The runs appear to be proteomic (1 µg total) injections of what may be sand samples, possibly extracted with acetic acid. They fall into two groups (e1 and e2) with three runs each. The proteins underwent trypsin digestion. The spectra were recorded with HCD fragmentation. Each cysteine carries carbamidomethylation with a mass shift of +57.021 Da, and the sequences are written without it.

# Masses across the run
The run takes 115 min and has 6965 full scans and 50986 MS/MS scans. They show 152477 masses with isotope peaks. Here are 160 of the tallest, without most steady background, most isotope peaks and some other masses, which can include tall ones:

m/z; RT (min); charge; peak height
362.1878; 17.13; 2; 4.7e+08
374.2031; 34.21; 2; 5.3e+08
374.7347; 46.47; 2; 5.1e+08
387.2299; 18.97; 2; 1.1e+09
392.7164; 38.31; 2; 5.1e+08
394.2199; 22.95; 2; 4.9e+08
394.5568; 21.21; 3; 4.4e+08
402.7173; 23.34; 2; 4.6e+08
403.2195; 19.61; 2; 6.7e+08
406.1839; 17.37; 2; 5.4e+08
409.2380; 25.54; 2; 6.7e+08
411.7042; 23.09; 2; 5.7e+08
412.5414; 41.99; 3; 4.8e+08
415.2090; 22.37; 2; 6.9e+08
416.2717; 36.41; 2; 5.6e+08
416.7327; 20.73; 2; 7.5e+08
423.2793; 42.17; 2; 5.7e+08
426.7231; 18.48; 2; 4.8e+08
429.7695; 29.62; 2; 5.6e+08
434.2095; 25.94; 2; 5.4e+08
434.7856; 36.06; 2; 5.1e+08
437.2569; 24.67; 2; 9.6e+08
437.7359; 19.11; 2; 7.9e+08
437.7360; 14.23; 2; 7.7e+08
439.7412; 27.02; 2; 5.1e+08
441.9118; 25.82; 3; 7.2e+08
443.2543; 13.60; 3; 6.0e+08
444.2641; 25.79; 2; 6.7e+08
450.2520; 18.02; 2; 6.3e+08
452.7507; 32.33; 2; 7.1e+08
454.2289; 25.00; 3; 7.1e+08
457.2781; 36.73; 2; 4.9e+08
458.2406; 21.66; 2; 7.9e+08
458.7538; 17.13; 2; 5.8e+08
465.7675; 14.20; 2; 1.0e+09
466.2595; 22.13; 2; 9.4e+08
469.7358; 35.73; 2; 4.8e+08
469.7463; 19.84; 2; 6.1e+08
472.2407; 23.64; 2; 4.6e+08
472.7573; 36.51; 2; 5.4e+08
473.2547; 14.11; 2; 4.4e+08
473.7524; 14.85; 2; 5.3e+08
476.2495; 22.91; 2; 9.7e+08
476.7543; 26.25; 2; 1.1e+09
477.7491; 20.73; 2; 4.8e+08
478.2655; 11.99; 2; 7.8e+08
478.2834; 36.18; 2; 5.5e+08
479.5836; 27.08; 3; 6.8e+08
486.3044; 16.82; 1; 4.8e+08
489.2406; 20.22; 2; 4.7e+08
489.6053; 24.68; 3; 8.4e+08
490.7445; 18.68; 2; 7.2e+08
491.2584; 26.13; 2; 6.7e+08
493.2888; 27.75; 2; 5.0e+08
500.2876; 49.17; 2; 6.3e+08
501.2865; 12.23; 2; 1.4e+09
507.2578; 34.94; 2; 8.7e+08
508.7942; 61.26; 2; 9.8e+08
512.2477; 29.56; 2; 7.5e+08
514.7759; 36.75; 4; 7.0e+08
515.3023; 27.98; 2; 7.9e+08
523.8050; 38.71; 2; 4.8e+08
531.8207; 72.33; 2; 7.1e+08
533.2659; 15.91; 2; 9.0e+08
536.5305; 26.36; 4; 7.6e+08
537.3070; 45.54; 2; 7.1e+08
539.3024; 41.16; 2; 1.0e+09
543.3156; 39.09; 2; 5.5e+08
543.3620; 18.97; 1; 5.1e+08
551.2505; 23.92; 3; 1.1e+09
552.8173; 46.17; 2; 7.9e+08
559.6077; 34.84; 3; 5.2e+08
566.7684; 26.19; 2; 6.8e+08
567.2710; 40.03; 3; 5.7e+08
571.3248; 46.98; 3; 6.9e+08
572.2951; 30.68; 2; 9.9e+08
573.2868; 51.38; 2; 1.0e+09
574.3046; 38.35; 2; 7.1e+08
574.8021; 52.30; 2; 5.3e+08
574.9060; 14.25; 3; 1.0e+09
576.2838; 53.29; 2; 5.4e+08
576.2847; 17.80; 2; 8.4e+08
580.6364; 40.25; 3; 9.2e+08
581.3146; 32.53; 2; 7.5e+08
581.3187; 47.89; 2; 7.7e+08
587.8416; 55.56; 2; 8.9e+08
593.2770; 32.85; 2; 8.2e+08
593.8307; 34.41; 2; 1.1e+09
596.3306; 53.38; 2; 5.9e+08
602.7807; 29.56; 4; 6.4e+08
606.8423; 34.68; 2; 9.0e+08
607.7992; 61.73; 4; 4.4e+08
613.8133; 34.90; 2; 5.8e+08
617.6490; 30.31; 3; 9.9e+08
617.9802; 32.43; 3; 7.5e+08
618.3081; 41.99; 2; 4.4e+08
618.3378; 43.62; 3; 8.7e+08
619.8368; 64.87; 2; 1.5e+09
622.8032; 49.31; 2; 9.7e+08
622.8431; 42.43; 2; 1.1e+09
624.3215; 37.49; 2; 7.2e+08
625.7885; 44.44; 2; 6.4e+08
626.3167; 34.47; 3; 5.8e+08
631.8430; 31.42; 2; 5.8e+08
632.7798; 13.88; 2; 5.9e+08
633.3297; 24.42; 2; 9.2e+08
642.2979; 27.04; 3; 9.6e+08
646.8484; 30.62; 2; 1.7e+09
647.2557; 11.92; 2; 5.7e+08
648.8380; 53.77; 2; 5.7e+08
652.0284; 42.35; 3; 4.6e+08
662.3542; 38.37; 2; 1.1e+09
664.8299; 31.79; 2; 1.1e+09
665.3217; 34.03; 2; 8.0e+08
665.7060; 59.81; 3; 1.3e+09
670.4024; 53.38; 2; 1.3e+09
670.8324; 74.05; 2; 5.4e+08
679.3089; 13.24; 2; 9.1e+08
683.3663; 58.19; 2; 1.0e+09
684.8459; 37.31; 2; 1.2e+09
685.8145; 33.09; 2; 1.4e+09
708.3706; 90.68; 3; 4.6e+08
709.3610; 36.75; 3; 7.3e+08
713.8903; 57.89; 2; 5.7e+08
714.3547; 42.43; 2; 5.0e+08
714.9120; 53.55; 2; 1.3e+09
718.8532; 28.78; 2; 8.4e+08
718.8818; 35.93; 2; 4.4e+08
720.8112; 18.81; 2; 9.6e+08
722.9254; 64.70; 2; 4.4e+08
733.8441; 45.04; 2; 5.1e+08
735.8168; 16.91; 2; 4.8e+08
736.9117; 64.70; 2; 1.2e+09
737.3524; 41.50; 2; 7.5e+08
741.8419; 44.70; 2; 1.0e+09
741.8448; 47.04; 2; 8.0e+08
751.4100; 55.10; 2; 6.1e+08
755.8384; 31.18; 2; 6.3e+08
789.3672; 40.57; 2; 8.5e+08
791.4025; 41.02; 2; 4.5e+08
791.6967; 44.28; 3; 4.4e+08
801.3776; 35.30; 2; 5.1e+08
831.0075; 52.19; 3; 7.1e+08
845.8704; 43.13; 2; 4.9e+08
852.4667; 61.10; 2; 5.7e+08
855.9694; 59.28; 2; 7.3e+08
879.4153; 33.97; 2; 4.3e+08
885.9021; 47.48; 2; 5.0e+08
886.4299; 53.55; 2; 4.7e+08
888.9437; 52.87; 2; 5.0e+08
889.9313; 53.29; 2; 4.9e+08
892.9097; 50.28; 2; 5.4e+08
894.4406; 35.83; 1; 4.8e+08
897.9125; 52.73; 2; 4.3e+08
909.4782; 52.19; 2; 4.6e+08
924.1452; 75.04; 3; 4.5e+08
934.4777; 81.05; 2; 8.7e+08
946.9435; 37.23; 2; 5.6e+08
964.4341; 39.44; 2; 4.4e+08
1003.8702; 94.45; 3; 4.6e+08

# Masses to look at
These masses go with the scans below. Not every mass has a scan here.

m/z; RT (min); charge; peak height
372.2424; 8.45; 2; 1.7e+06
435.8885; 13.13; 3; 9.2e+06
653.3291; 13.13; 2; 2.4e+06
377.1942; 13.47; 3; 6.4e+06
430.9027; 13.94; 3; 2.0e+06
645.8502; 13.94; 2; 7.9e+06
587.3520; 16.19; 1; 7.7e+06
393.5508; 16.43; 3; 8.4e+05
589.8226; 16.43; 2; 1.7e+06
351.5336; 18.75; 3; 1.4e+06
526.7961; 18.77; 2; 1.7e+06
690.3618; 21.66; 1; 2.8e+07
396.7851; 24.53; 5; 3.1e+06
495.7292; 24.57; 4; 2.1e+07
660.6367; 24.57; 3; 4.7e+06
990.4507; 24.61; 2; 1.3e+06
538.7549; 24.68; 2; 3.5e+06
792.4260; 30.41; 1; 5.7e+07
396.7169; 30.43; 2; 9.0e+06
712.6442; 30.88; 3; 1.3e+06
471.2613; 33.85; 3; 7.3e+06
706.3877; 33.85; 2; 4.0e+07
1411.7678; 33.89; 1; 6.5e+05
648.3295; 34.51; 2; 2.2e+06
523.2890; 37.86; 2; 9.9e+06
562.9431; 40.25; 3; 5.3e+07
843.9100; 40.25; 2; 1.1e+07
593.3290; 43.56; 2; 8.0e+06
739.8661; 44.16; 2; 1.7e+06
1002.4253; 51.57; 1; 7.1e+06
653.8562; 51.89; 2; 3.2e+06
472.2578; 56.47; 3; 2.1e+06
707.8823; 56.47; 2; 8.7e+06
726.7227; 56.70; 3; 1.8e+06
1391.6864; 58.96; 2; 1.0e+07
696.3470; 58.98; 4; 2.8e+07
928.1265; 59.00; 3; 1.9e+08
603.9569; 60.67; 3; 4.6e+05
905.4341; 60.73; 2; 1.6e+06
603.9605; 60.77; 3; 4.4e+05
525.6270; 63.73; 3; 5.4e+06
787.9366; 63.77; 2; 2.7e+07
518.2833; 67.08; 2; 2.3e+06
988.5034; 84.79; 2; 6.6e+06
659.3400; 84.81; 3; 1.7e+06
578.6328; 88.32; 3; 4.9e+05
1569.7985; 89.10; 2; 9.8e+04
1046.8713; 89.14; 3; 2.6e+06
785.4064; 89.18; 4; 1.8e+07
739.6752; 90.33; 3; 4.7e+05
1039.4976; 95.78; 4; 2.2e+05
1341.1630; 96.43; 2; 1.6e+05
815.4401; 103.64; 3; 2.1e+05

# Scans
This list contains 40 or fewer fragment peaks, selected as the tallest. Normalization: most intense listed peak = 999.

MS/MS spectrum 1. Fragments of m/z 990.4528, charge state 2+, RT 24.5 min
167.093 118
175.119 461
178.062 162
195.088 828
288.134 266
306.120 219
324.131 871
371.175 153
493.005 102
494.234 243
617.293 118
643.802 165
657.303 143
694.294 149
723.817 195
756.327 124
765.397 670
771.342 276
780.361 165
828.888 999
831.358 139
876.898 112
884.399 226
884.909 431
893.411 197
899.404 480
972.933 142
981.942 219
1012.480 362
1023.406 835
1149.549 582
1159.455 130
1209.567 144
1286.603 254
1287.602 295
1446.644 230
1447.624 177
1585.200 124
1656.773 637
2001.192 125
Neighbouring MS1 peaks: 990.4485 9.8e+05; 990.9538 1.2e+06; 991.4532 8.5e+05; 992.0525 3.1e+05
Proposed sequence: GHEPLCHHIQNYGFDR
Estimated probability: 0.99
Interpreted peaks: 167.093 (a2); 175.119 (y1); 195.088 (b2); 306.120 (b3-H2O); 324.131 (b3); 371.175 (int PLC); 494.234 (y4); 643.802 (y10 2+); 657.303 (y5); 694.294 (b6); 723.817 (y11 2+); 771.342 (y6); 780.361 (y12 2+); 828.888 (y13 2+); 831.358 (b7); 884.399 (y14-H2O 2+); 884.909 (y14-NH3 2+); 893.411 (y14 2+); 899.404 (y7); 981.942 (prec-NH3 2+); 1012.480 (y8); 1149.549 (y9); 1209.567 (b10); 1286.603 (y10); 1287.602 (y10 13C); 1446.644 (y11); 1656.773 (y13)

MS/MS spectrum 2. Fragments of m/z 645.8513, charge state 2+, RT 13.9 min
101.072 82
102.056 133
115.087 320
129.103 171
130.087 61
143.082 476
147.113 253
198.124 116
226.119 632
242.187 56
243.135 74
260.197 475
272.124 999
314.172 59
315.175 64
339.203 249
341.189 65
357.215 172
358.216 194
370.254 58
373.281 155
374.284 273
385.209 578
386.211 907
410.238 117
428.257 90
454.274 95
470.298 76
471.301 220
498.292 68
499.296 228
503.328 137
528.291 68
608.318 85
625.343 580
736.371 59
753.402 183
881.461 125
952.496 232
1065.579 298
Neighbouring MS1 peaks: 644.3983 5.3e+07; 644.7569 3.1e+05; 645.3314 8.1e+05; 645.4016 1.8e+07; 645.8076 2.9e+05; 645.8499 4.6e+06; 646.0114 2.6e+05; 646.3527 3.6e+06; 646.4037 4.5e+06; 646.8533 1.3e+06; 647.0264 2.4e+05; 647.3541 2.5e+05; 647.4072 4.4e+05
Proposed sequence: PQLAQQPPQQR
Estimated probability: 0.99
Interpreted peaks: 101.072 (immonium Q); 198.124 (a2); 226.119 (b2); 339.203 (b3); 410.238 (b4); 528.291 (y4); 608.318 (y5-NH3); 625.343 (y5); 736.371 (y6-NH3); 753.402 (y6); 881.461 (y7); 952.496 (y8); 1065.579 (y9)

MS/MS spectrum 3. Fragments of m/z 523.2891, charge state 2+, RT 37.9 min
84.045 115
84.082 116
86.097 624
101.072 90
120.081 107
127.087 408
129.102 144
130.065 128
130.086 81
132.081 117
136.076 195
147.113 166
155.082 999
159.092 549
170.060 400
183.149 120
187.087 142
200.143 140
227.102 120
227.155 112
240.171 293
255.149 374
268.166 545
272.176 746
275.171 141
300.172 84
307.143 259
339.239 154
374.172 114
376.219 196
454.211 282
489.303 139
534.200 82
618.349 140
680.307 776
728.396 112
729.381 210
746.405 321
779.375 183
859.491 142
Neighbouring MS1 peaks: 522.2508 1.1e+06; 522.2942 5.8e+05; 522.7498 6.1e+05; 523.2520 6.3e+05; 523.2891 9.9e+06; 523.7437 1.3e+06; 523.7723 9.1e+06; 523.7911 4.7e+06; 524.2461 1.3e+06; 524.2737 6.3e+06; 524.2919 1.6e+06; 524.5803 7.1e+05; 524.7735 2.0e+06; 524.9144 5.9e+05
Proposed sequence: WIQELTGAK
Estimated probability: 0.99
Interpreted peaks: 84.045 (immonium E-H2O); 84.082 (immonium K-NH3); 86.097 (immonium L/I); 101.072 (immonium Q); 129.102 (y1-H2O); 130.086 (y1-NH3); 147.113 (y1); 159.092 (immonium W); 272.176 (a2); 275.171 (y3); 300.172 (b2); 376.219 (y4); 489.303 (y5); 618.349 (y6); 728.396 (y7-H2O); 729.381 (y7-NH3); 746.405 (y7); 859.491 (y8)
Probably co-isolated: GPIVPEFCK [z=2] - 155.082 (b2); 268.166 (b3); 307.143 (y2); 454.211 (y3); 680.307 (y5); 779.375 (y6)

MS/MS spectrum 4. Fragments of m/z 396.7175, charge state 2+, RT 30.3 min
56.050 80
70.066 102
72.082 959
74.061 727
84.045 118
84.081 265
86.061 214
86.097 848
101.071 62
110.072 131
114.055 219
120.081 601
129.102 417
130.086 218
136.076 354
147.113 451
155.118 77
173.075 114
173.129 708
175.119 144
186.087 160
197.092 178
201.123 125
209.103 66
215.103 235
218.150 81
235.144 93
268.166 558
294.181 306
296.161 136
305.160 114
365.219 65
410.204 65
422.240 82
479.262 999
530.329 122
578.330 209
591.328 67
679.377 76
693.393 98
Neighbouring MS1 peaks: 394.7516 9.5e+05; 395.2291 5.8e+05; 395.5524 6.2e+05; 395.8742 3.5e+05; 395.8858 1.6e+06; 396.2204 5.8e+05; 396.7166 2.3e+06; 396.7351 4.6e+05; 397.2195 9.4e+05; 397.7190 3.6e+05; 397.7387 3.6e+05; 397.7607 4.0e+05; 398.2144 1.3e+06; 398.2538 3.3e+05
Proposed sequence: [Acetyl]-ATVGGAFK
Estimated probability: 0.99
Interpreted peaks: 72.082 (immonium V); 74.061 (immonium T); 84.081 (immonium K-NH3); 86.061 (a1); 114.055 (b1); 120.081 (immonium F); 129.102 (y1-H2O); 130.086 (y1-NH3); 147.113 (y1); 173.129 (int TV-CO); 186.087 (int GGA); 197.092 (b2-H2O); 201.123 (int TV); 215.103 (b2); 294.181 (y2); 296.161 (b3-H2O); 365.219 (y3); 410.204 (b5-H2O); 422.240 (y4); 479.262 (y5); 578.330 (y6); 679.377 (y7)

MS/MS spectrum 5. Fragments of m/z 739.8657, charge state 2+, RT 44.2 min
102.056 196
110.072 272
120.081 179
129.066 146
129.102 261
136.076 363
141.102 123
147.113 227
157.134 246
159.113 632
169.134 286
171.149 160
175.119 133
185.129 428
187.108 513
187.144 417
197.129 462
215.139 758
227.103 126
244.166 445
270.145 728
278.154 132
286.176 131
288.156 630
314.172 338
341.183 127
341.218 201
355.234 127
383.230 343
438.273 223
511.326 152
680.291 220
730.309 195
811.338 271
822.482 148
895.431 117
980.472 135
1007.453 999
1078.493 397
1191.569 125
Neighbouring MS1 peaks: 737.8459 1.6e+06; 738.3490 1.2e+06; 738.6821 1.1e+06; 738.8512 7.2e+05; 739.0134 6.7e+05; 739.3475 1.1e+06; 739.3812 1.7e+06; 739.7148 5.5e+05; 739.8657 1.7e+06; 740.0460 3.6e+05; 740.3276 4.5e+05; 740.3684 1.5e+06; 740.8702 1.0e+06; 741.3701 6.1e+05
Proposed sequence: SVTIAPVMTADDMK
Estimated probability: 0.99
Interpreted peaks: 129.102 (y1-H2O); 147.113 (y1); 157.134 (int IA-CO); 159.113 (a2); 169.134 (int PV-CO); 185.129 (int IA); 187.108 (b2); 187.144 (int TI-CO); 197.129 (int PV); 215.139 (int TI); 270.145 (b3-H2O); 278.154 (y2); 286.176 (int TIA); 288.156 (b3); 383.230 (b4-H2O); 680.291 (y6); 811.338 (y7); 1007.453 (y9); 1078.493 (y10); 1191.569 (y11)

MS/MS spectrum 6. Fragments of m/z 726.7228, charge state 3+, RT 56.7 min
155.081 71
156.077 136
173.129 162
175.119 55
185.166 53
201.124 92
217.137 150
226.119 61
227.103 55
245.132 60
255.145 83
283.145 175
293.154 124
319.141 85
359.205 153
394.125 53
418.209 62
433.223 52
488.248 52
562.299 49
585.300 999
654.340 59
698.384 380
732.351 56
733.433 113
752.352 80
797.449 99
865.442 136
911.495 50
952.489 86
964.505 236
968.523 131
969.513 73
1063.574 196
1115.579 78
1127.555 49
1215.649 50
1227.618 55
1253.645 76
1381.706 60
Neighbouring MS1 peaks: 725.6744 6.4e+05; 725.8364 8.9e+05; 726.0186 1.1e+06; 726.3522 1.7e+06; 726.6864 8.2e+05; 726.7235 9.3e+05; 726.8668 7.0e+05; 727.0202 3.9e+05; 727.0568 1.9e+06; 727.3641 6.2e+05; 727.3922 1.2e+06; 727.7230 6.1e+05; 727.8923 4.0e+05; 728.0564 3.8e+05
Proposed sequence: MLQNQHLVVFGNVLPESPR
Estimated probability: 0.99
Interpreted peaks: 175.119 (y1); 217.137 (a2); 227.103 (int PE); 245.132 (b2); 255.145 (y2-NH3); 293.154 (y5 2+); 319.141 (int FGN); 359.205 (y3); 418.209 (int VFGN); 433.223 (b7 2+); 488.248 (y4); 585.300 (y5); 698.384 (y6); 752.352 (b6); 797.449 (y7); 865.442 (b7); 911.495 (y8); 964.505 (b8); 968.523 (y9); 1063.574 (b9); 1115.579 (y10); 1381.706 (b12)

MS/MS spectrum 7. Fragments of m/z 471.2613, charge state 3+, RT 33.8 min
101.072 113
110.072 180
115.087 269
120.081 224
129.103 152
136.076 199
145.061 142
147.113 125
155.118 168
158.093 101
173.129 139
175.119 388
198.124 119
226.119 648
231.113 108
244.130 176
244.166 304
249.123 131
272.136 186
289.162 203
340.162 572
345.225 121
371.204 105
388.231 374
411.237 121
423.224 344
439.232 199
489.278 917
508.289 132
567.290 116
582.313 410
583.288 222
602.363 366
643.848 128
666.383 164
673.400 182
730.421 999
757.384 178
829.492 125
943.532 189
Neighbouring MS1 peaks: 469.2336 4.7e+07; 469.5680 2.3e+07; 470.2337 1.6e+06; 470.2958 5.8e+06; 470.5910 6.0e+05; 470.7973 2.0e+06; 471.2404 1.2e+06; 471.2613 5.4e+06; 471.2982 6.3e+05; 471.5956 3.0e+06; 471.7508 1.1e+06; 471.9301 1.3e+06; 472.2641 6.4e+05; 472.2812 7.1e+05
Proposed sequence: SGVPQNVGALTVNR
Estimated probability: 0.99
Interpreted peaks: 101.072 (immonium Q); 145.061 (b2); 158.093 (y1-NH3); 175.119 (y1); 226.119 (b3-H2O); 244.130 (b3); 272.136 (y2-NH3); 289.162 (y2); 340.162 (int PQN); 371.204 (y3-NH3); 388.231 (y3); 439.232 (int VPQN); 489.278 (y4); 567.290 (int PQNVGA); 583.288 (b6); 602.363 (y5); 673.400 (y6); 730.421 (y7); 829.492 (y8); 943.532 (y9)

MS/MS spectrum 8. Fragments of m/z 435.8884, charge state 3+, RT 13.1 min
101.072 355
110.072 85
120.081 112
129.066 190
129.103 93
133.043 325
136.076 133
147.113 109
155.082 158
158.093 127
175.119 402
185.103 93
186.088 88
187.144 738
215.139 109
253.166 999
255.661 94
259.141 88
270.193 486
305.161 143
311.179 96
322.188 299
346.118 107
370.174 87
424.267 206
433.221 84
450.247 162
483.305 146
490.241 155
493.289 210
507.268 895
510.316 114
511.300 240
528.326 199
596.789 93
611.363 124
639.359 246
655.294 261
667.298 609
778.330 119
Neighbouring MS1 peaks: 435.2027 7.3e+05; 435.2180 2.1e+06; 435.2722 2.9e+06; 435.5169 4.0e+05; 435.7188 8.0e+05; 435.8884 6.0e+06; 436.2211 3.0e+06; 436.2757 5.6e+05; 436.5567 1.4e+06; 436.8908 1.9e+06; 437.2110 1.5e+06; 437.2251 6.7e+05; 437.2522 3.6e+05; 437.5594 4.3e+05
Proposed sequence: IRPGSQCGQFR
Estimated probability: 0.99
Interpreted peaks: 101.072 (immonium Q); 120.081 (immonium F); 133.043 (immonium C(cam)); 155.082 (int PG); 158.093 (y1-NH3); 175.119 (y1); 186.088 (int GQ); 253.166 (b2-NH3); 270.193 (b2); 305.161 (y2-NH3); 311.179 (b6-H2O 2+); 322.188 (y2); 346.118 (int QCG); 370.174 (int PGSQ); 424.267 (b4); 433.221 (y3-NH3); 450.247 (y3); 483.305 (a5); 490.241 (y4-NH3); 493.289 (b5-H2O); 507.268 (y4); 511.300 (b5); 596.789 (y10 2+); 611.363 (a6); 639.359 (b6); 667.298 (y5); 778.330 (y6-NH3)

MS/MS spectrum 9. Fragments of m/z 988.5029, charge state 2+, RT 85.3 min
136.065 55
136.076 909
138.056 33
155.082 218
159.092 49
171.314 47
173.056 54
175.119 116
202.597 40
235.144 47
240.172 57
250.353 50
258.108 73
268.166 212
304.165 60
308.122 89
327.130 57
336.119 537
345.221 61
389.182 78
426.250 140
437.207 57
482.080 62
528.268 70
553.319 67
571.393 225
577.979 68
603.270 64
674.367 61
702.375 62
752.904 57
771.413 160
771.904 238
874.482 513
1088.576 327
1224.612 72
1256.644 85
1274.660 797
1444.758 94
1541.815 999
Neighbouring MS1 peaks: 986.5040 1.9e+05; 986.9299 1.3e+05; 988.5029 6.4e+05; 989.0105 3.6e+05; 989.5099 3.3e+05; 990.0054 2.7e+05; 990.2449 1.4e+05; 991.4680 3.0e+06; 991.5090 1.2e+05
Proposed sequence: GDYVPGIWVDGMDILAVR
Estimated probability: 0.99
Interpreted peaks: 136.076 (immonium Y); 155.082 (int PG); 159.092 (immonium W); 173.056 (b2); 175.119 (y1); 268.166 (int PGI); 308.122 (a3); 336.119 (b3); 345.221 (y3); 571.393 (y5); 771.413 (y14 2+); 874.482 (y8); 1088.576 (y10); 1256.644 (y11-H2O); 1274.660 (y11); 1444.758 (y13); 1541.815 (y14)

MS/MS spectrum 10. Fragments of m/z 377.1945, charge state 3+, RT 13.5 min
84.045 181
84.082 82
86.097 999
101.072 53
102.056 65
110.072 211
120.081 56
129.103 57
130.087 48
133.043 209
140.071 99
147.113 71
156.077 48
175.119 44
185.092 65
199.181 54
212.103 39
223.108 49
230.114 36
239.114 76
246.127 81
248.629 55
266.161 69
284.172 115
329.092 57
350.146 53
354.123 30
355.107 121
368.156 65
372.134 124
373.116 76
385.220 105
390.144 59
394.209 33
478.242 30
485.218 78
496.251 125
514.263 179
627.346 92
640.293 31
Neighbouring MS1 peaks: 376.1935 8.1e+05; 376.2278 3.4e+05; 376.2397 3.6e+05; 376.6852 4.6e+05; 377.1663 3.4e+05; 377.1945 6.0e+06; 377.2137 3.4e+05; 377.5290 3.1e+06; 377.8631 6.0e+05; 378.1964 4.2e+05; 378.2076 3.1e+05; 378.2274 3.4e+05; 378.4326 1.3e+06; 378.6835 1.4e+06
Proposed sequence: QTCLIETHK
Estimated probability: 0.99
Interpreted peaks: 84.045 (immonium E-H2O); 84.082 (immonium K-NH3); 86.097 (immonium L/I); 101.072 (a1); 102.056 (immonium E); 110.072 (immonium H); 129.103 (y1-H2O); 130.087 (y1-NH3); 133.043 (immonium C(cam)); 147.113 (y1); 212.103 (b2-H2O); 230.114 (b2); 239.114 (int TH); 248.629 (y4-H2O 2+); 266.161 (y2-H2O); 284.172 (y2); 350.146 (int ETH-H2O); 368.156 (int ETH); 372.134 (b3-H2O); 373.116 (b3-NH3); 385.220 (y3); 390.144 (b3); 485.218 (b4-H2O); 496.251 (y4-H2O); 514.263 (y4); 627.346 (y5)

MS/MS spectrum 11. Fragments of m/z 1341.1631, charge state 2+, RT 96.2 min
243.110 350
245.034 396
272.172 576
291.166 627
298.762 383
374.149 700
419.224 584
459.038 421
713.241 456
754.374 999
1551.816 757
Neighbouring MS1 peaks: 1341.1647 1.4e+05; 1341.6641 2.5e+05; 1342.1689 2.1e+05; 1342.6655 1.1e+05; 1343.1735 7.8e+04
Proposed sequence: MNQIDEDATLSQLANALVTSFGASGK
Estimated probability: 0.60
Interpreted peaks: 243.110 (int NQ); 291.166 (y3); 374.149 (b3); 419.224 (y5); 754.374 (y8)

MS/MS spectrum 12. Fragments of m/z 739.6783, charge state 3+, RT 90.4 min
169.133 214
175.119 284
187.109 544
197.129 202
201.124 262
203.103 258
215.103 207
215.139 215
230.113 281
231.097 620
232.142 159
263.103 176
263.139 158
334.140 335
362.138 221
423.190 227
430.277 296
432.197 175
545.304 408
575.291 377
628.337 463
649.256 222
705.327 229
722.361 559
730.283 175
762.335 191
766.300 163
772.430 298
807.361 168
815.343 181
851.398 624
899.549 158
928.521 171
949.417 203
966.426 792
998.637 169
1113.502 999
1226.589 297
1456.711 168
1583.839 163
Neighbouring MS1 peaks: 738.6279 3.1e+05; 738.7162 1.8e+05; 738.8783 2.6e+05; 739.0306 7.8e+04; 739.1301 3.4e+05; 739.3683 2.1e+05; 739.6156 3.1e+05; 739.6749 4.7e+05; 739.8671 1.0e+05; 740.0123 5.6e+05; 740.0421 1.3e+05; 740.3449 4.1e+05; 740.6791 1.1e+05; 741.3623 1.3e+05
Proposed sequence: TEMADTITQLFDEFNTNAR
Estimated probability: 0.99
Interpreted peaks: 175.119 (y1); 197.129 (int TI-H2O); 203.103 (a2); 215.139 (int TI); 230.113 (int TQ); 231.097 (b2); 263.103 (int FD); 334.140 (a3); 362.138 (b3); 575.291 (y5); 649.256 (b6); 705.327 (y6-NH3); 722.361 (y6); 762.335 (b7); 851.398 (y7); 949.417 (y8-NH3); 966.426 (y8); 1113.502 (y9); 1226.589 (y10)

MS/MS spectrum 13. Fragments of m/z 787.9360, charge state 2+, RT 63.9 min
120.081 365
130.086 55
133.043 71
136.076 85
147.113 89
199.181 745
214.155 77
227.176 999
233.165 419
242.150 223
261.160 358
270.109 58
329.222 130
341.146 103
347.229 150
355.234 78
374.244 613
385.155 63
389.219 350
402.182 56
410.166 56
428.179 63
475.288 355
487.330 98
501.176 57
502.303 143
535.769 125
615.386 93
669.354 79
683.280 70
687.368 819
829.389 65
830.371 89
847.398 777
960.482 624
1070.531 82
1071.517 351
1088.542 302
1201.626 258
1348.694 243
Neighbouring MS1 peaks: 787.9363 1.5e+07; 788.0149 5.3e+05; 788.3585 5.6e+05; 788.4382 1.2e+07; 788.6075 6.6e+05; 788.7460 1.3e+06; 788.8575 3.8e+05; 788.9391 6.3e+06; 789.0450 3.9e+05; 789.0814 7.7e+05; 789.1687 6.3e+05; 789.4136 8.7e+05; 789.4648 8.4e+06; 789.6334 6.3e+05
Proposed sequence: IIFLQICPDGASIK
Estimated probability: 0.99
Interpreted peaks: 120.081 (immonium F); 130.086 (y1-NH3); 133.043 (immonium C(cam)); 147.113 (y1); 199.181 (a2); 214.155 (int LQ-CO); 227.176 (b2); 233.165 (int IF-CO); 242.150 (int LQ); 261.160 (int IF); 270.109 (int PDG); 329.222 (y3-H2O); 341.146 (int PDGA); 347.229 (y3); 355.234 (int LQI); 374.244 (b3); 389.219 (int FLQ); 402.182 (int QIC); 428.179 (int PDGAS); 475.288 (y5); 487.330 (b4); 502.303 (int IFLQ); 535.769 (y10-H2O 2+); 615.386 (b5); 669.354 (y7-H2O); 687.368 (y7); 829.389 (y8-H2O); 830.371 (y8-NH3); 847.398 (y8); 960.482 (y9); 1070.531 (y10-H2O); 1071.517 (y10-NH3); 1088.542 (y10); 1201.626 (y11); 1348.694 (y12)

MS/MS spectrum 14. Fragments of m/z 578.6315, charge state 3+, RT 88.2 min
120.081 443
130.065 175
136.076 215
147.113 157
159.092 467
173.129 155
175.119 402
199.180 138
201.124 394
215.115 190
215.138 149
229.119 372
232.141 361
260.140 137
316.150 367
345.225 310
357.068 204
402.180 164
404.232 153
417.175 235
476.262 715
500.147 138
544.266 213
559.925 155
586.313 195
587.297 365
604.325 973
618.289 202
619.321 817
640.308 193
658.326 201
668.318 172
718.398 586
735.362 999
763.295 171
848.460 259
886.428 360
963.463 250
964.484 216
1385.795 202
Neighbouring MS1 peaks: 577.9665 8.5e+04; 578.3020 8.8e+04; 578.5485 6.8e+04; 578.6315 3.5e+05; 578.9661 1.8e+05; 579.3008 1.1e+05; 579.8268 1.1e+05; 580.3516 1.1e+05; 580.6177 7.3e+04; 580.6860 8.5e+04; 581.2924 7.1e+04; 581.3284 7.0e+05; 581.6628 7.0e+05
Proposed sequence: WTELGALDIMQMLGR
Estimated probability: 0.99
Interpreted peaks: 159.092 (immonium W); 175.119 (y1); 201.124 (int LD-CO); 215.115 (y2-NH3); 229.119 (int LD); 232.141 (y2); 260.140 (a2); 345.225 (y3); 417.175 (b3); 476.262 (y4); 587.297 (y5-NH3); 604.325 (y5); 640.308 (b6-H2O); 658.326 (b6); 735.362 (y6); 848.460 (y7); 886.428 (b8); 963.463 (y8)

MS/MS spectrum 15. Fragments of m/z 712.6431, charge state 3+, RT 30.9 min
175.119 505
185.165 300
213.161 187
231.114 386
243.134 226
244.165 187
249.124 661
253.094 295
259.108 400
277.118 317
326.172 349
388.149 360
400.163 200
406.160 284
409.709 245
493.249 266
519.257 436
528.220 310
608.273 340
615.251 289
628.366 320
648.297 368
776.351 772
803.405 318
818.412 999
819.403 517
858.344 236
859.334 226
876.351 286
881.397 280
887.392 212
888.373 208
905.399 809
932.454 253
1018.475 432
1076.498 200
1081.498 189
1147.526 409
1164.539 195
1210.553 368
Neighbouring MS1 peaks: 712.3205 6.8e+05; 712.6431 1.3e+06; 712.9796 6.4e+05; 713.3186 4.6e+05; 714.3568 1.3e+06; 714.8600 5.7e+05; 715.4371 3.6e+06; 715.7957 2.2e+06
Proposed sequence: HDFQSSSSPSEEPLDMSQK
Estimated probability: 0.99
Interpreted peaks: 253.094 (b2); 326.172 (int PLD); 400.163 (b3); 409.709 (y7 2+); 493.249 (y4); 528.220 (b4); 608.273 (y5); 615.251 (b5); 818.412 (y7); 858.344 (b8-H2O); 876.351 (b8); 1076.498 (y9)

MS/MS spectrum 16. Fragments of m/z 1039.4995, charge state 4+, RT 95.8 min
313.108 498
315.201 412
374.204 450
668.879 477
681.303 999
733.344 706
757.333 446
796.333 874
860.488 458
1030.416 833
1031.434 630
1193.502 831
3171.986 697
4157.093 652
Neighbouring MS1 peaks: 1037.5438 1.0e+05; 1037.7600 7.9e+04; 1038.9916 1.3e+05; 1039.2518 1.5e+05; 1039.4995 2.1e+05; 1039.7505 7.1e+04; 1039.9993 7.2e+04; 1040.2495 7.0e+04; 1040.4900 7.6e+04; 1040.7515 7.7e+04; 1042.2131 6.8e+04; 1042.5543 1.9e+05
Proposed sequence: GDSFLNVGIQQNVLDVLETQPSTPIYMYSFDYCNPK picked at isotope +2
Estimated probability: 0.55
Interpreted peaks: 681.303 (y5); 733.344 (b7); 796.333 (y6); 1030.416 (y8); 1193.502 (y9)

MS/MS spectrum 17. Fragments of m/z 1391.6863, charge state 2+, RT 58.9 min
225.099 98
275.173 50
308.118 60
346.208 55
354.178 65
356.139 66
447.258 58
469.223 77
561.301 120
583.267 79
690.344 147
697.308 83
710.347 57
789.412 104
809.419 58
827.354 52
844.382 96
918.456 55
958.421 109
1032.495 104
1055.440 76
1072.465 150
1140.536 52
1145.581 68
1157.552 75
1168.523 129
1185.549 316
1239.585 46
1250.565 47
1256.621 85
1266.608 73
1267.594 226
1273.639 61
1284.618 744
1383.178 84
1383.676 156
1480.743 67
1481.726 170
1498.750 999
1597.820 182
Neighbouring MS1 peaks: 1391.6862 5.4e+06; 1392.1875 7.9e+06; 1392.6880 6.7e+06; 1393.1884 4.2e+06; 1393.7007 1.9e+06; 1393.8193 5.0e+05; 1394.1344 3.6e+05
Proposed sequence: HSMLNNFNNIVPQQLNEVENTAQK
Estimated probability: 0.99
Interpreted peaks: 225.099 (b2); 275.173 (y2); 346.208 (y3); 354.178 (int PQQ); 356.139 (b3); 447.258 (y4); 469.223 (b4); 561.301 (y5); 583.267 (b5); 690.344 (y6); 697.308 (b6); 710.347 (int PQQLNE); 789.412 (y7); 827.354 (b7-NH3); 844.382 (b7); 918.456 (y8); 958.421 (b8); 1032.495 (y9); 1055.440 (b9-NH3); 1072.465 (b9); 1145.581 (y10); 1157.552 (a10); 1168.523 (b10-NH3); 1185.549 (b10); 1256.621 (y11-NH3); 1266.608 (b11-H2O); 1267.594 (b11-NH3); 1273.639 (y11); 1284.618 (b11); 1383.178 (prec-NH3 2+); 1383.676 (y12-H2O); 1480.743 (y13-H2O); 1481.726 (y13-NH3); 1498.750 (y13); 1597.820 (y14)

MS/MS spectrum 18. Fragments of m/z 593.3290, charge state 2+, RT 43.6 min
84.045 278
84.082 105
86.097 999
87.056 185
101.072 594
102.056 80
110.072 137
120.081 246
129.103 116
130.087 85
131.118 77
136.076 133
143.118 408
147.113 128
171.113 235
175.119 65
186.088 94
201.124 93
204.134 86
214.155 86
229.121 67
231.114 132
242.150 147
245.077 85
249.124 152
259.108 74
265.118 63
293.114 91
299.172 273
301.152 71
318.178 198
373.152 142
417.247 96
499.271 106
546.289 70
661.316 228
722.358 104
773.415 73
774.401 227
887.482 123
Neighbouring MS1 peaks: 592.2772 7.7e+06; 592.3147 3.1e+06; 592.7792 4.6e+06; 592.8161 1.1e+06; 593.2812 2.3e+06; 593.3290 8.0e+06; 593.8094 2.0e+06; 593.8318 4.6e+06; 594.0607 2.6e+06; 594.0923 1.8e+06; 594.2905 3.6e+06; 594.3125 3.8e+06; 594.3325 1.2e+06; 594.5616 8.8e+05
Proposed sequence: GLQLIDEVNGK
Estimated probability: 0.99
Interpreted peaks: 84.045 (immonium E-H2O); 84.082 (immonium K-NH3); 86.097 (immonium L/I); 87.056 (immonium N); 101.072 (immonium Q); 102.056 (immonium E); 129.103 (y1-H2O); 130.087 (y1-NH3); 143.118 (a2); 147.113 (y1); 171.113 (b2); 201.124 (int ID-CO); 204.134 (y2); 214.155 (int LQ-CO); 229.121 (int ID); 242.150 (int LQ); 245.077 (int DE); 299.172 (b3); 301.152 (y3-NH3); 318.178 (y3); 417.247 (y4); 499.271 (y9-H2O 2+); 546.289 (y5); 661.316 (y6); 774.401 (y7); 887.482 (y8)

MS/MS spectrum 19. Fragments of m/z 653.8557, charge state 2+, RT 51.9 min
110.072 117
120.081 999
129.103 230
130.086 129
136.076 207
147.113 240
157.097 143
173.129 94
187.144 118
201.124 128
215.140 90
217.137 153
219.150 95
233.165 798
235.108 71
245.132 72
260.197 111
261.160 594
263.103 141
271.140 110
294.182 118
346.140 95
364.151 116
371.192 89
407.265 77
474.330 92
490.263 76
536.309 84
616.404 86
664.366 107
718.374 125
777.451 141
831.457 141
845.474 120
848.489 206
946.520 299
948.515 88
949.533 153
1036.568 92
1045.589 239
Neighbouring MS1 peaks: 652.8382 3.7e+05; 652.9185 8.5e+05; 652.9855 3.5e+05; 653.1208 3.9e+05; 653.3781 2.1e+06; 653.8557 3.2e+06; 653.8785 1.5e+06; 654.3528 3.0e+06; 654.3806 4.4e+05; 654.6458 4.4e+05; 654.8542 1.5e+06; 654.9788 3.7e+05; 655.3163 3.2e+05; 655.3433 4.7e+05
Proposed sequence: VGNSTAIQELFK
Estimated probability: 0.99
Interpreted peaks: 120.081 (immonium F); 129.103 (a2); 130.086 (y1-NH3); 147.113 (y1); 157.097 (b2); 233.165 (int LF-CO); 261.160 (int LF); 271.140 (b3); 294.182 (y2); 371.192 (int IQE); 407.265 (y3); 536.309 (y4); 664.366 (y5); 777.451 (y6); 831.457 (y7-NH3); 848.489 (y7); 949.533 (y8); 1036.568 (y9)

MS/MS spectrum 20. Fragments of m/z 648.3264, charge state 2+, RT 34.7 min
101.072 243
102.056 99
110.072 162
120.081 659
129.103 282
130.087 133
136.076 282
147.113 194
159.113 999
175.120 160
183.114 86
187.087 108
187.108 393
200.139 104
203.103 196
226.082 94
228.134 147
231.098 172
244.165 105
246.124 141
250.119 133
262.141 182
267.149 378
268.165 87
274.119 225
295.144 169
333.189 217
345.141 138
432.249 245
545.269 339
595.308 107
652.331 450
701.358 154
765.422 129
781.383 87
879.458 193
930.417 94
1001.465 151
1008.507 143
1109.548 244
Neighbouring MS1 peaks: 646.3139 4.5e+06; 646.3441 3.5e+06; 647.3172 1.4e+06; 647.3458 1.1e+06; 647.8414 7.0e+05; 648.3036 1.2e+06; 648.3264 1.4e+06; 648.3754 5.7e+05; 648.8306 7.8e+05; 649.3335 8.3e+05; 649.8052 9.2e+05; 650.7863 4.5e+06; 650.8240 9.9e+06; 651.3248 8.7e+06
Proposed sequence: SVTENIGYGLDK
Estimated probability: 0.99
Interpreted peaks: 102.056 (immonium E); 129.103 (y1-H2O); 130.087 (y1-NH3); 136.076 (immonium Y); 147.113 (y1); 159.113 (a2); 187.108 (b2); 200.139 (int NI-CO); 203.103 (int TE-CO); 228.134 (int NI); 231.098 (int TE); 262.141 (y2); 345.141 (int TEN); 432.249 (y4); 595.308 (y5); 652.331 (y6); 701.358 (b7); 765.422 (y7); 879.458 (y8); 1008.507 (y9); 1109.548 (y10)

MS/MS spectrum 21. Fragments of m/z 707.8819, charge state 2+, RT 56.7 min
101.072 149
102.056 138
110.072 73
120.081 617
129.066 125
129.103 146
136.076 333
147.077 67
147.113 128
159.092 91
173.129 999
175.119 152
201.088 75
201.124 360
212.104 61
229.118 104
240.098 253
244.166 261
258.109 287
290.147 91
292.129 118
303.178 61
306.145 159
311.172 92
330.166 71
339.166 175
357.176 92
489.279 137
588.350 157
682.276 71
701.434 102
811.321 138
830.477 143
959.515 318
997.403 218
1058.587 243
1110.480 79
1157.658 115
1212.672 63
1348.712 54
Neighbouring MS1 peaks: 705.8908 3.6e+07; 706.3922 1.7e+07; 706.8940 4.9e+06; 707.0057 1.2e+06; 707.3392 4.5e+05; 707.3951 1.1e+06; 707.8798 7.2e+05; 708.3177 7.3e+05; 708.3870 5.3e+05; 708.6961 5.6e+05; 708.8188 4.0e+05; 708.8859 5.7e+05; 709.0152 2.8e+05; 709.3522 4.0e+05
Proposed sequence: EQVVEEIVSVAGR
Estimated probability: 0.99
Interpreted peaks: 101.072 (immonium Q); 102.056 (a1); 175.119 (y1); 240.098 (b2-H2O); 258.109 (b2); 303.178 (y3); 339.166 (b3-H2O); 357.176 (b3); 489.279 (y5); 588.350 (y6); 701.434 (y7); 830.477 (y8); 959.515 (y9); 1058.587 (y10); 1157.658 (y11)

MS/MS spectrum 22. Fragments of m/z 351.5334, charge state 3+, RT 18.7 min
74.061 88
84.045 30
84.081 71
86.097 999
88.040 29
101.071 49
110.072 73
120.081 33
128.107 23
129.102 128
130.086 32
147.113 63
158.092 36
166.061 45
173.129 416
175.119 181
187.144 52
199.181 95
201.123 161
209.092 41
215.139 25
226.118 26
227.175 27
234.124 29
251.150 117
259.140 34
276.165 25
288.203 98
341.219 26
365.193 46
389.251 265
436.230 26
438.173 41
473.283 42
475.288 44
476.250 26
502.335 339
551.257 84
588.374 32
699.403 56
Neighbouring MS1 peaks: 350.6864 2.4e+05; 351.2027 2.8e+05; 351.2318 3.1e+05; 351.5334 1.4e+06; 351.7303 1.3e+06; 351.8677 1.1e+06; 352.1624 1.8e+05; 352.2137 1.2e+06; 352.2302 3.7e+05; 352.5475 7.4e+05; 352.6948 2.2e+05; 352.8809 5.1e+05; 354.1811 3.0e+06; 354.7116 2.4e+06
Proposed sequence: IHNADITLR
Estimated probability: 0.99
Interpreted peaks: 74.061 (immonium T); 86.097 (immonium L/I); 88.040 (immonium D); 110.072 (immonium H); 158.092 (y1-NH3); 175.119 (y1); 187.144 (int IT-CO); 215.139 (int IT); 251.150 (b2); 288.203 (y2); 365.193 (b3); 389.251 (y3); 436.230 (b4); 438.173 (int HNAD); 502.335 (y4); 551.257 (b5)

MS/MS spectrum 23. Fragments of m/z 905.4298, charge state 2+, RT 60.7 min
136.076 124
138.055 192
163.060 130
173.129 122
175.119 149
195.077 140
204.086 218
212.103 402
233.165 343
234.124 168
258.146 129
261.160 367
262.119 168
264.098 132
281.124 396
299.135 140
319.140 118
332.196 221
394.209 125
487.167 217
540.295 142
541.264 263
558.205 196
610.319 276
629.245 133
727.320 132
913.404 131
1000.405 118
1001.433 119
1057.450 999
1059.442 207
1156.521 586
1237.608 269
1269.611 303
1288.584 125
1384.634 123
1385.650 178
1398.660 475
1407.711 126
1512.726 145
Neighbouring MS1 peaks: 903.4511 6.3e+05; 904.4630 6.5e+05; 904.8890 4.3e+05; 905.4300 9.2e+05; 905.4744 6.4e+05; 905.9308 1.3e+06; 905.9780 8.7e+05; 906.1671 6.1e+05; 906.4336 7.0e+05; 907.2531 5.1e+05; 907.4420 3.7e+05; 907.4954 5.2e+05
Proposed sequence: NPSIELVGSWTCAYGR
Estimated probability: 0.90
Interpreted peaks: 136.076 (immonium Y); 175.119 (y1); 195.077 (b2-NH3); 212.103 (b2); 281.124 (b3-H2O); 299.135 (b3); 394.209 (b4-H2O); 541.264 (b5); 727.320 (y6); 913.404 (y7); 1057.450 (y9); 1156.521 (y10); 1269.611 (y11); 1398.660 (y12)

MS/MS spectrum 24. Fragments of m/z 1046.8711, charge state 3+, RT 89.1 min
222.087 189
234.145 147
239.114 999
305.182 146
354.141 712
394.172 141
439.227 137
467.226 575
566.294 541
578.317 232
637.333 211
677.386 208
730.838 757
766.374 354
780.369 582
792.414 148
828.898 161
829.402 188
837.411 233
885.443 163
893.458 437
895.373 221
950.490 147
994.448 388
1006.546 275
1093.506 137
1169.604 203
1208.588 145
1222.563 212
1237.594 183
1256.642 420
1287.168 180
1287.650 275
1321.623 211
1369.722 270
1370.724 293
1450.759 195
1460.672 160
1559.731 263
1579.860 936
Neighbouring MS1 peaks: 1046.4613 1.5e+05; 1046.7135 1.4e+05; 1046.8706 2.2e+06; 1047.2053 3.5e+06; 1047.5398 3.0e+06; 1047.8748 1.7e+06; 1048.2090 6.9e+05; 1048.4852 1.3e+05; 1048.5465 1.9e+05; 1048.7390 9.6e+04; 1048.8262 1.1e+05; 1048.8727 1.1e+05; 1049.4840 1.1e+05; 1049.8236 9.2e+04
Proposed sequence: THDLVAEAIEEHDVPILSYLTDVTTAASK
Estimated probability: 0.99
Interpreted peaks: 234.145 (y2); 239.114 (b2); 305.182 (y3); 354.141 (b3); 439.227 (a4); 467.226 (b4); 566.294 (b5); 578.317 (y6); 637.333 (b6); 677.386 (y7); 730.838 (b13 2+); 766.374 (b7); 780.369 (b14 2+); 792.414 (y8); 828.898 (b15 2+); 829.402 (b15 2+ 13C); 837.411 (b8); 885.443 (b16 2+); 893.458 (y9); 950.490 (b9); 1006.546 (y10); 1169.604 (y11); 1208.588 (b11); 1256.642 (y12); 1287.168 (y24 2+); 1369.722 (y13); 1370.724 (y13 13C); 1450.759 (y27 2+); 1460.672 (b13); 1559.731 (b14); 1579.860 (y15)

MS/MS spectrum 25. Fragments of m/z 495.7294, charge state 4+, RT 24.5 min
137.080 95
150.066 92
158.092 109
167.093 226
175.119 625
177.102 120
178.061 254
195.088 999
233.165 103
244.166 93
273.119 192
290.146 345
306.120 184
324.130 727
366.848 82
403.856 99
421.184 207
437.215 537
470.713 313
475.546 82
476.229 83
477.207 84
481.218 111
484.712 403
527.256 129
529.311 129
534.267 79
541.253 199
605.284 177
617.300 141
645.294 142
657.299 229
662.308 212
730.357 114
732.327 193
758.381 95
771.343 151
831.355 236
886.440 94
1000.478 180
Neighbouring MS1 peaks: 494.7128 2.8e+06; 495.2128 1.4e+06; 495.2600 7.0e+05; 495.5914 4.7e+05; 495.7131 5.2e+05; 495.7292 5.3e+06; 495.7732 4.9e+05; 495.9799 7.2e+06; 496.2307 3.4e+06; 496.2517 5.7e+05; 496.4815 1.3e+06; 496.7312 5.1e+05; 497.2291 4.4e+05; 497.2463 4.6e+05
The same neutral mass as scan 1, at another charge and at about the same time. Shared peaks include scan 1's b2, b3, b7, y1, y5 and y6.
Proposed sequence: GHEPLCHHIQNYGFDR
Estimated probability: 0.99
Interpreted peaks: 158.092 (y1-NH3); 167.093 (a2); 175.119 (y1); 195.088 (b2); 273.119 (y2-NH3); 290.146 (y2); 306.120 (b3-H2O); 324.130 (b3); 403.856 (b10 3+); 421.184 (b4); 437.215 (y3); 476.229 (y4-H2O); 477.207 (y4-NH3); 484.712 (b8 2+); 534.267 (b5); 541.253 (b9 2+); 605.284 (b10 2+); 645.294 (int PLCHH); 657.299 (y5); 662.308 (b11 2+); 758.381 (int PLCHHI); 771.343 (y6); 831.355 (b7)

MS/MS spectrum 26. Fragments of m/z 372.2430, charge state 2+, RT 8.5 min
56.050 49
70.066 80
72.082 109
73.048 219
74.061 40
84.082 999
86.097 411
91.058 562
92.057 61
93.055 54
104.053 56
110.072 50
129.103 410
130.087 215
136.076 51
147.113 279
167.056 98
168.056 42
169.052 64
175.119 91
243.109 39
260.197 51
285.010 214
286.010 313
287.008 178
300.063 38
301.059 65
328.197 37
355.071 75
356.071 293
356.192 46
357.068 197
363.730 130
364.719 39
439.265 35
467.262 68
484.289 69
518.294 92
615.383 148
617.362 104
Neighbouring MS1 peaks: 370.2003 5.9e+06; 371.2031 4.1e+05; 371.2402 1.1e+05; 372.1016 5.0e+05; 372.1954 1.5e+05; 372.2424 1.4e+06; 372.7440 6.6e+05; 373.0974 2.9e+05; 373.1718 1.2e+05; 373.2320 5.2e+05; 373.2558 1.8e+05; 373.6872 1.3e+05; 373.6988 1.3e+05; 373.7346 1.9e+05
Proposed sequence: KGQGLIK
Estimated probability: 0.95
Interpreted peaks: 84.082 (immonium K-NH3); 86.097 (immonium L/I); 129.103 (y1-H2O); 130.087 (y1-NH3); 147.113 (y1); 243.109 (int GQG); 260.197 (y2); 356.192 (int GQGL); 363.730 (prec-NH3 2+); 467.262 (b5-NH3); 484.289 (b5); 615.383 (y6)

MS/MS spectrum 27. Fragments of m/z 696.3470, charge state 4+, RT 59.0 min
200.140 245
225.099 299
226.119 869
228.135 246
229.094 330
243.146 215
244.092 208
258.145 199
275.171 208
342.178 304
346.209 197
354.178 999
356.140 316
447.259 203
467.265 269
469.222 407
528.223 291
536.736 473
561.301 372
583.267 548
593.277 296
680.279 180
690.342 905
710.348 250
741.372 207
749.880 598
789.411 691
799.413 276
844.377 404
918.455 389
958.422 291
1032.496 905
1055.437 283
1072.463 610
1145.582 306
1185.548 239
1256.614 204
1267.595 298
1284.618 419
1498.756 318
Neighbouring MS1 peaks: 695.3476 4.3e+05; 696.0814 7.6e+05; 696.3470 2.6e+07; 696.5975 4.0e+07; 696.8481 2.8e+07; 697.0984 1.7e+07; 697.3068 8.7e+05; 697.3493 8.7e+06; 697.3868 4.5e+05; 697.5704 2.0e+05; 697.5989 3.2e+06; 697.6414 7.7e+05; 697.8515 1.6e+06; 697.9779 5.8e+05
Same neutral mass as scan 17, in a different charge state and at about the same time. Shared peaks include scan 17's y4, y5, y6, y7, y8, y9, y10 and y13.
Proposed sequence: HSMLNNFNNIVPQQLNEVENTAQK
Estimated probability: 0.99
Interpreted peaks: 200.140 (int LN-CO); 225.099 (b2); 226.119 (int PQ); 228.135 (int LN); 229.094 (int NN); 244.092 (int NE); 258.145 (y2-NH3); 275.171 (y2); 342.178 (int LNN); 346.209 (y3); 354.178 (int PQQ); 356.140 (b3); 447.259 (y4); 467.265 (int PQQL); 469.222 (b4); 528.223 (b9-NH3 2+); 536.736 (b9 2+); 561.301 (y5); 583.267 (b5); 593.277 (b10 2+); 680.279 (b6-NH3); 690.342 (y6); 710.348 (int PQQLNE); 741.372 (y13-NH3 2+); 749.880 (y13 2+); 789.411 (y7); 799.413 (y14 2+); 844.377 (b7); 918.455 (y8); 958.422 (b8); 1032.496 (y9); 1055.437 (b9-NH3); 1072.463 (b9); 1145.582 (y10); 1185.548 (b10); 1256.614 (y11-NH3); 1267.595 (b11-NH3); 1284.618 (b11); 1498.756 (y13)

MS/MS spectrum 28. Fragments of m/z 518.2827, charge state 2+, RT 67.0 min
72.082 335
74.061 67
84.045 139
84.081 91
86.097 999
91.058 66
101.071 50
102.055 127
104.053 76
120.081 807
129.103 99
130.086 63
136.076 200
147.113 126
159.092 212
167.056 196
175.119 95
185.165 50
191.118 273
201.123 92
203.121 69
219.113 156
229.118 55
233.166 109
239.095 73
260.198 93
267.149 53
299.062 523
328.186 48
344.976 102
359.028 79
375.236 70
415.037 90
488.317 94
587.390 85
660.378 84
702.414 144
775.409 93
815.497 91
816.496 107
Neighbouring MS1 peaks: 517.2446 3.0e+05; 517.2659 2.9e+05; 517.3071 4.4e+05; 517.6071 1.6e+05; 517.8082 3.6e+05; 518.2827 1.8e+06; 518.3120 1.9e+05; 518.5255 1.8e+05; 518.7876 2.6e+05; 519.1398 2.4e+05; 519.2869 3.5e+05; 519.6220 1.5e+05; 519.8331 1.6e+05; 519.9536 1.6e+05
Proposed sequence: LFDWLVSR
Estimated probability: 0.60
Interpreted peaks: 72.082 (immonium V); 86.097 (immonium L/I); 120.081 (immonium F); 159.092 (immonium W); 175.119 (y1); 233.166 (a2); 660.378 (y5); 775.409 (y6)

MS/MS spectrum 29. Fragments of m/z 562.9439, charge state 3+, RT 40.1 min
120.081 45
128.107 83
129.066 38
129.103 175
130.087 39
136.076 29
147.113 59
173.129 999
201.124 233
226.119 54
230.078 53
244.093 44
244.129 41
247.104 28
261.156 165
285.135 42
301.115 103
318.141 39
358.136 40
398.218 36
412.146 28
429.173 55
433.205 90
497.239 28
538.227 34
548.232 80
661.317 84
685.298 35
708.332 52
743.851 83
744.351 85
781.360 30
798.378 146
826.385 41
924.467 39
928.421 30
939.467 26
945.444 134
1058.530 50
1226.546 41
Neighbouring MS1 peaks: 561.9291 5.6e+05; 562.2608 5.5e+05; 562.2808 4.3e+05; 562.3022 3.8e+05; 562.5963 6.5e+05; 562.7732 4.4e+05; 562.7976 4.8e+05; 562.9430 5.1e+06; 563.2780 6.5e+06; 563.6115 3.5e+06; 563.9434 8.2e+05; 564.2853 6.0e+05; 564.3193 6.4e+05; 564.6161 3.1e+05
Proposed sequence: TVAGGDQIFHLDGDNK
Estimated probability: 0.99
Interpreted peaks: 120.081 (immonium F); 129.066 (int AG); 129.103 (y1-H2O); 130.087 (y1-NH3); 147.113 (y1); 173.129 (a2); 201.124 (b2); 230.078 (int DN); 244.093 (int DQ); 244.129 (y2-NH3); 261.156 (y2); 285.135 (int FH); 301.115 (int GDQ); 358.136 (int GGDQ); 398.218 (int IFH); 433.205 (y4); 548.232 (y5); 661.317 (y6); 708.332 (y13 2+); 743.851 (y14 2+); 744.351 (y14 2+ 13C); 798.378 (y7); 928.421 (y8-NH3); 945.444 (y8); 1058.530 (y9)

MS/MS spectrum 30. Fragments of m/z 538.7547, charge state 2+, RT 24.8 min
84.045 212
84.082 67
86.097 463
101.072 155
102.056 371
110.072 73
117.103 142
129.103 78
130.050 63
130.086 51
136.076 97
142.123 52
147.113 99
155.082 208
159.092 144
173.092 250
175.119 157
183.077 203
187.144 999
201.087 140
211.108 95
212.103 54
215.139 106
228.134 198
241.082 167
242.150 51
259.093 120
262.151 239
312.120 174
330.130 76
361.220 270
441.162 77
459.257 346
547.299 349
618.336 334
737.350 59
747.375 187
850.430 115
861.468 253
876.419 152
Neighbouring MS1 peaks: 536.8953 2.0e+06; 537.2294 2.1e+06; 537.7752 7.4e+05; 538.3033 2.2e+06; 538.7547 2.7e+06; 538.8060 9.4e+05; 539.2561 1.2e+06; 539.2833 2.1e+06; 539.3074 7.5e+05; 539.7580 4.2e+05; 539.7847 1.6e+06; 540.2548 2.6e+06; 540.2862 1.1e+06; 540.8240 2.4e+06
Proposed sequence: EAEEAWVSR
Estimated probability: 0.99
Interpreted peaks: 84.045 (immonium E-H2O); 102.056 (a1); 159.092 (immonium W); 173.092 (a2); 175.119 (y1); 183.077 (b2-H2O); 201.087 (b2); 241.082 (int EE-H2O); 259.093 (int EE); 262.151 (y2); 312.120 (b3-H2O); 330.130 (b3); 361.220 (y3); 441.162 (b4-H2O); 547.299 (y4); 618.336 (y5); 747.375 (y6); 876.419 (y7)

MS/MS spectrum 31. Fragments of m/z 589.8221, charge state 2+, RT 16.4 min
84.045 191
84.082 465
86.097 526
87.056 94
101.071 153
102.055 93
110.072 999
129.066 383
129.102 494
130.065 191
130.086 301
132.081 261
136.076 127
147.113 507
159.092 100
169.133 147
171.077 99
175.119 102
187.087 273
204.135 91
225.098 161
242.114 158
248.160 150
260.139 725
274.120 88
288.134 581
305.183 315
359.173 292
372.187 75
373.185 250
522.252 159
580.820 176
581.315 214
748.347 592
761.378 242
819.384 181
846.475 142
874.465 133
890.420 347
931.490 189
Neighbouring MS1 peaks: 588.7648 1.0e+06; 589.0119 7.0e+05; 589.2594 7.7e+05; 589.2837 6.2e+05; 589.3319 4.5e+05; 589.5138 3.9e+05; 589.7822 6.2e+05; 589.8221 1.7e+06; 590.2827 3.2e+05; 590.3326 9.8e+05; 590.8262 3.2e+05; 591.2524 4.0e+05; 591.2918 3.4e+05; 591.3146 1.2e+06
Proposed sequence: RTDLSSTIGTK
Estimated probability: 0.99
Interpreted peaks: 84.082 (immonium K-NH3); 86.097 (immonium L/I); 129.102 (y1-H2O); 130.086 (y1-NH3); 147.113 (y1); 248.160 (y2); 305.183 (y3); 372.187 (b7-H2O 2+); 373.185 (b3); 580.820 (prec-H2O 2+); 581.315 (prec-NH3 2+); 761.378 (b7); 846.475 (a8); 874.465 (b8); 931.490 (b9)

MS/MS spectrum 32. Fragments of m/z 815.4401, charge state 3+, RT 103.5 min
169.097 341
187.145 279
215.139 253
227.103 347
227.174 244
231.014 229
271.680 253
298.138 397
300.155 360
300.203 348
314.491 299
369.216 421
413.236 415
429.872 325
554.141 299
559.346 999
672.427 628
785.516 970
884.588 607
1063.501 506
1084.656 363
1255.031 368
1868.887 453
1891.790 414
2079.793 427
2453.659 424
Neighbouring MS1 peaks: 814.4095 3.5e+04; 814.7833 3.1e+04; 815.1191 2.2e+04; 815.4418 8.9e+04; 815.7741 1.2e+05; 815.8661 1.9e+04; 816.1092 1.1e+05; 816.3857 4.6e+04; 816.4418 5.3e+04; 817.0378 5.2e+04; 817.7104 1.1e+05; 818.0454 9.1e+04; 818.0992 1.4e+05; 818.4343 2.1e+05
Proposed sequence: LSPAPFYADTPEAAEVLLADLLK
Estimated probability: 0.90
Interpreted peaks: 169.097 (int PA); 187.145 (y3 2+); 227.103 (int PE); 227.174 (int LL); 298.138 (int PEA); 300.155 (int AEV); 369.216 (b4); 559.346 (y5); 672.427 (y6); 785.516 (y7); 884.588 (y8); 1063.501 (b10); 1084.656 (y10)

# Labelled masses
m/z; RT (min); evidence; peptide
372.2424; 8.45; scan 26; KGQGLIK
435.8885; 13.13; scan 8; IRPGSQCGQFR
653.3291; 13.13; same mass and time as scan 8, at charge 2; IRPGSQCGQFR
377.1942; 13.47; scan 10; QTCLIETHK
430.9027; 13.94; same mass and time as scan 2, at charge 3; PQLAQQPPQQR
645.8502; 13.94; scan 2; PQLAQQPPQQR
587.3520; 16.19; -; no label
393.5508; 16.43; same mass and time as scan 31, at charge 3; RTDLSSTIGTK
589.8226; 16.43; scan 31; RTDLSSTIGTK
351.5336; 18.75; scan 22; IHNADITLR
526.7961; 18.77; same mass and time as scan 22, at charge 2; IHNADITLR
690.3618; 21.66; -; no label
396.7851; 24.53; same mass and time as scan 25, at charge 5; GHEPLCHHIQNYGFDR
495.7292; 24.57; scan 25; GHEPLCHHIQNYGFDR
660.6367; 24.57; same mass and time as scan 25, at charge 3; GHEPLCHHIQNYGFDR
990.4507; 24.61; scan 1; GHEPLCHHIQNYGFDR
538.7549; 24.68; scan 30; EAEEAWVSR
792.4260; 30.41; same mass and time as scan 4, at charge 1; [Acetyl]-ATVGGAFK
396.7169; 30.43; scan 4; [Acetyl]-ATVGGAFK
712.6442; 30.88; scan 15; HDFQSSSSPSEEPLDMSQK
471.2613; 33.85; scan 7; SGVPQNVGALTVNR
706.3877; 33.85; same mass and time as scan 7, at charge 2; SGVPQNVGALTVNR
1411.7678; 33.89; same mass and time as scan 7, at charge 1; SGVPQNVGALTVNR
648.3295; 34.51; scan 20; SVTENIGYGLDK
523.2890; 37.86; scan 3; WIQELTGAK
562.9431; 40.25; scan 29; TVAGGDQIFHLDGDNK
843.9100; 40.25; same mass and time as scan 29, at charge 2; TVAGGDQIFHLDGDNK
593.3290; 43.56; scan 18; GLQLIDEVNGK
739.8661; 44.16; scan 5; SVTIAPVMTADDMK
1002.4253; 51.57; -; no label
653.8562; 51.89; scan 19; VGNSTAIQELFK
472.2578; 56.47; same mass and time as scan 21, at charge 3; EQVVEEIVSVAGR
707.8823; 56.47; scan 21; EQVVEEIVSVAGR
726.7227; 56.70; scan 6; MLQNQHLVVFGNVLPESPR
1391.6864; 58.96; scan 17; HSMLNNFNNIVPQQLNEVENTAQK
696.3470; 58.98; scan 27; HSMLNNFNNIVPQQLNEVENTAQK
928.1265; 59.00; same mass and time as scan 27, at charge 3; HSMLNNFNNIVPQQLNEVENTAQK
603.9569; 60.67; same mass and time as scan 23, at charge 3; NPSIELVGSWTCAYGR
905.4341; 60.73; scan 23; NPSIELVGSWTCAYGR
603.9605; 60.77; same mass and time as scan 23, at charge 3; NPSIELVGSWTCAYGR
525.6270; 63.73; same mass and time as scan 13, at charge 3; IIFLQICPDGASIK
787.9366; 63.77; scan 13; IIFLQICPDGASIK
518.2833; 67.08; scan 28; LFDWLVSR (uncertain)
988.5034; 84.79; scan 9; GDYVPGIWVDGMDILAVR
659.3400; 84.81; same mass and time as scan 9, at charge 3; GDYVPGIWVDGMDILAVR
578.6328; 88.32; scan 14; WTELGALDIMQMLGR
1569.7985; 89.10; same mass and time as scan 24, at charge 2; THDLVAEAIEEHDVPILSYLTDVTTAASK
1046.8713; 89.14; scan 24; THDLVAEAIEEHDVPILSYLTDVTTAASK
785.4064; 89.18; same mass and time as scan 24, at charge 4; THDLVAEAIEEHDVPILSYLTDVTTAASK
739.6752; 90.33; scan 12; TEMADTITQLFDEFNTNAR
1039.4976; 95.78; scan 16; GDSFLNVGIQQNVLDVLETQPSTPIYMYSFDYCNPK picked at isotope +2 (uncertain)
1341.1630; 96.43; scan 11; MNQIDEDATLSQLANALVTSFGASGK (uncertain)
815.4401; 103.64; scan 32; LSPAPFYADTPEAAEVLLADLLK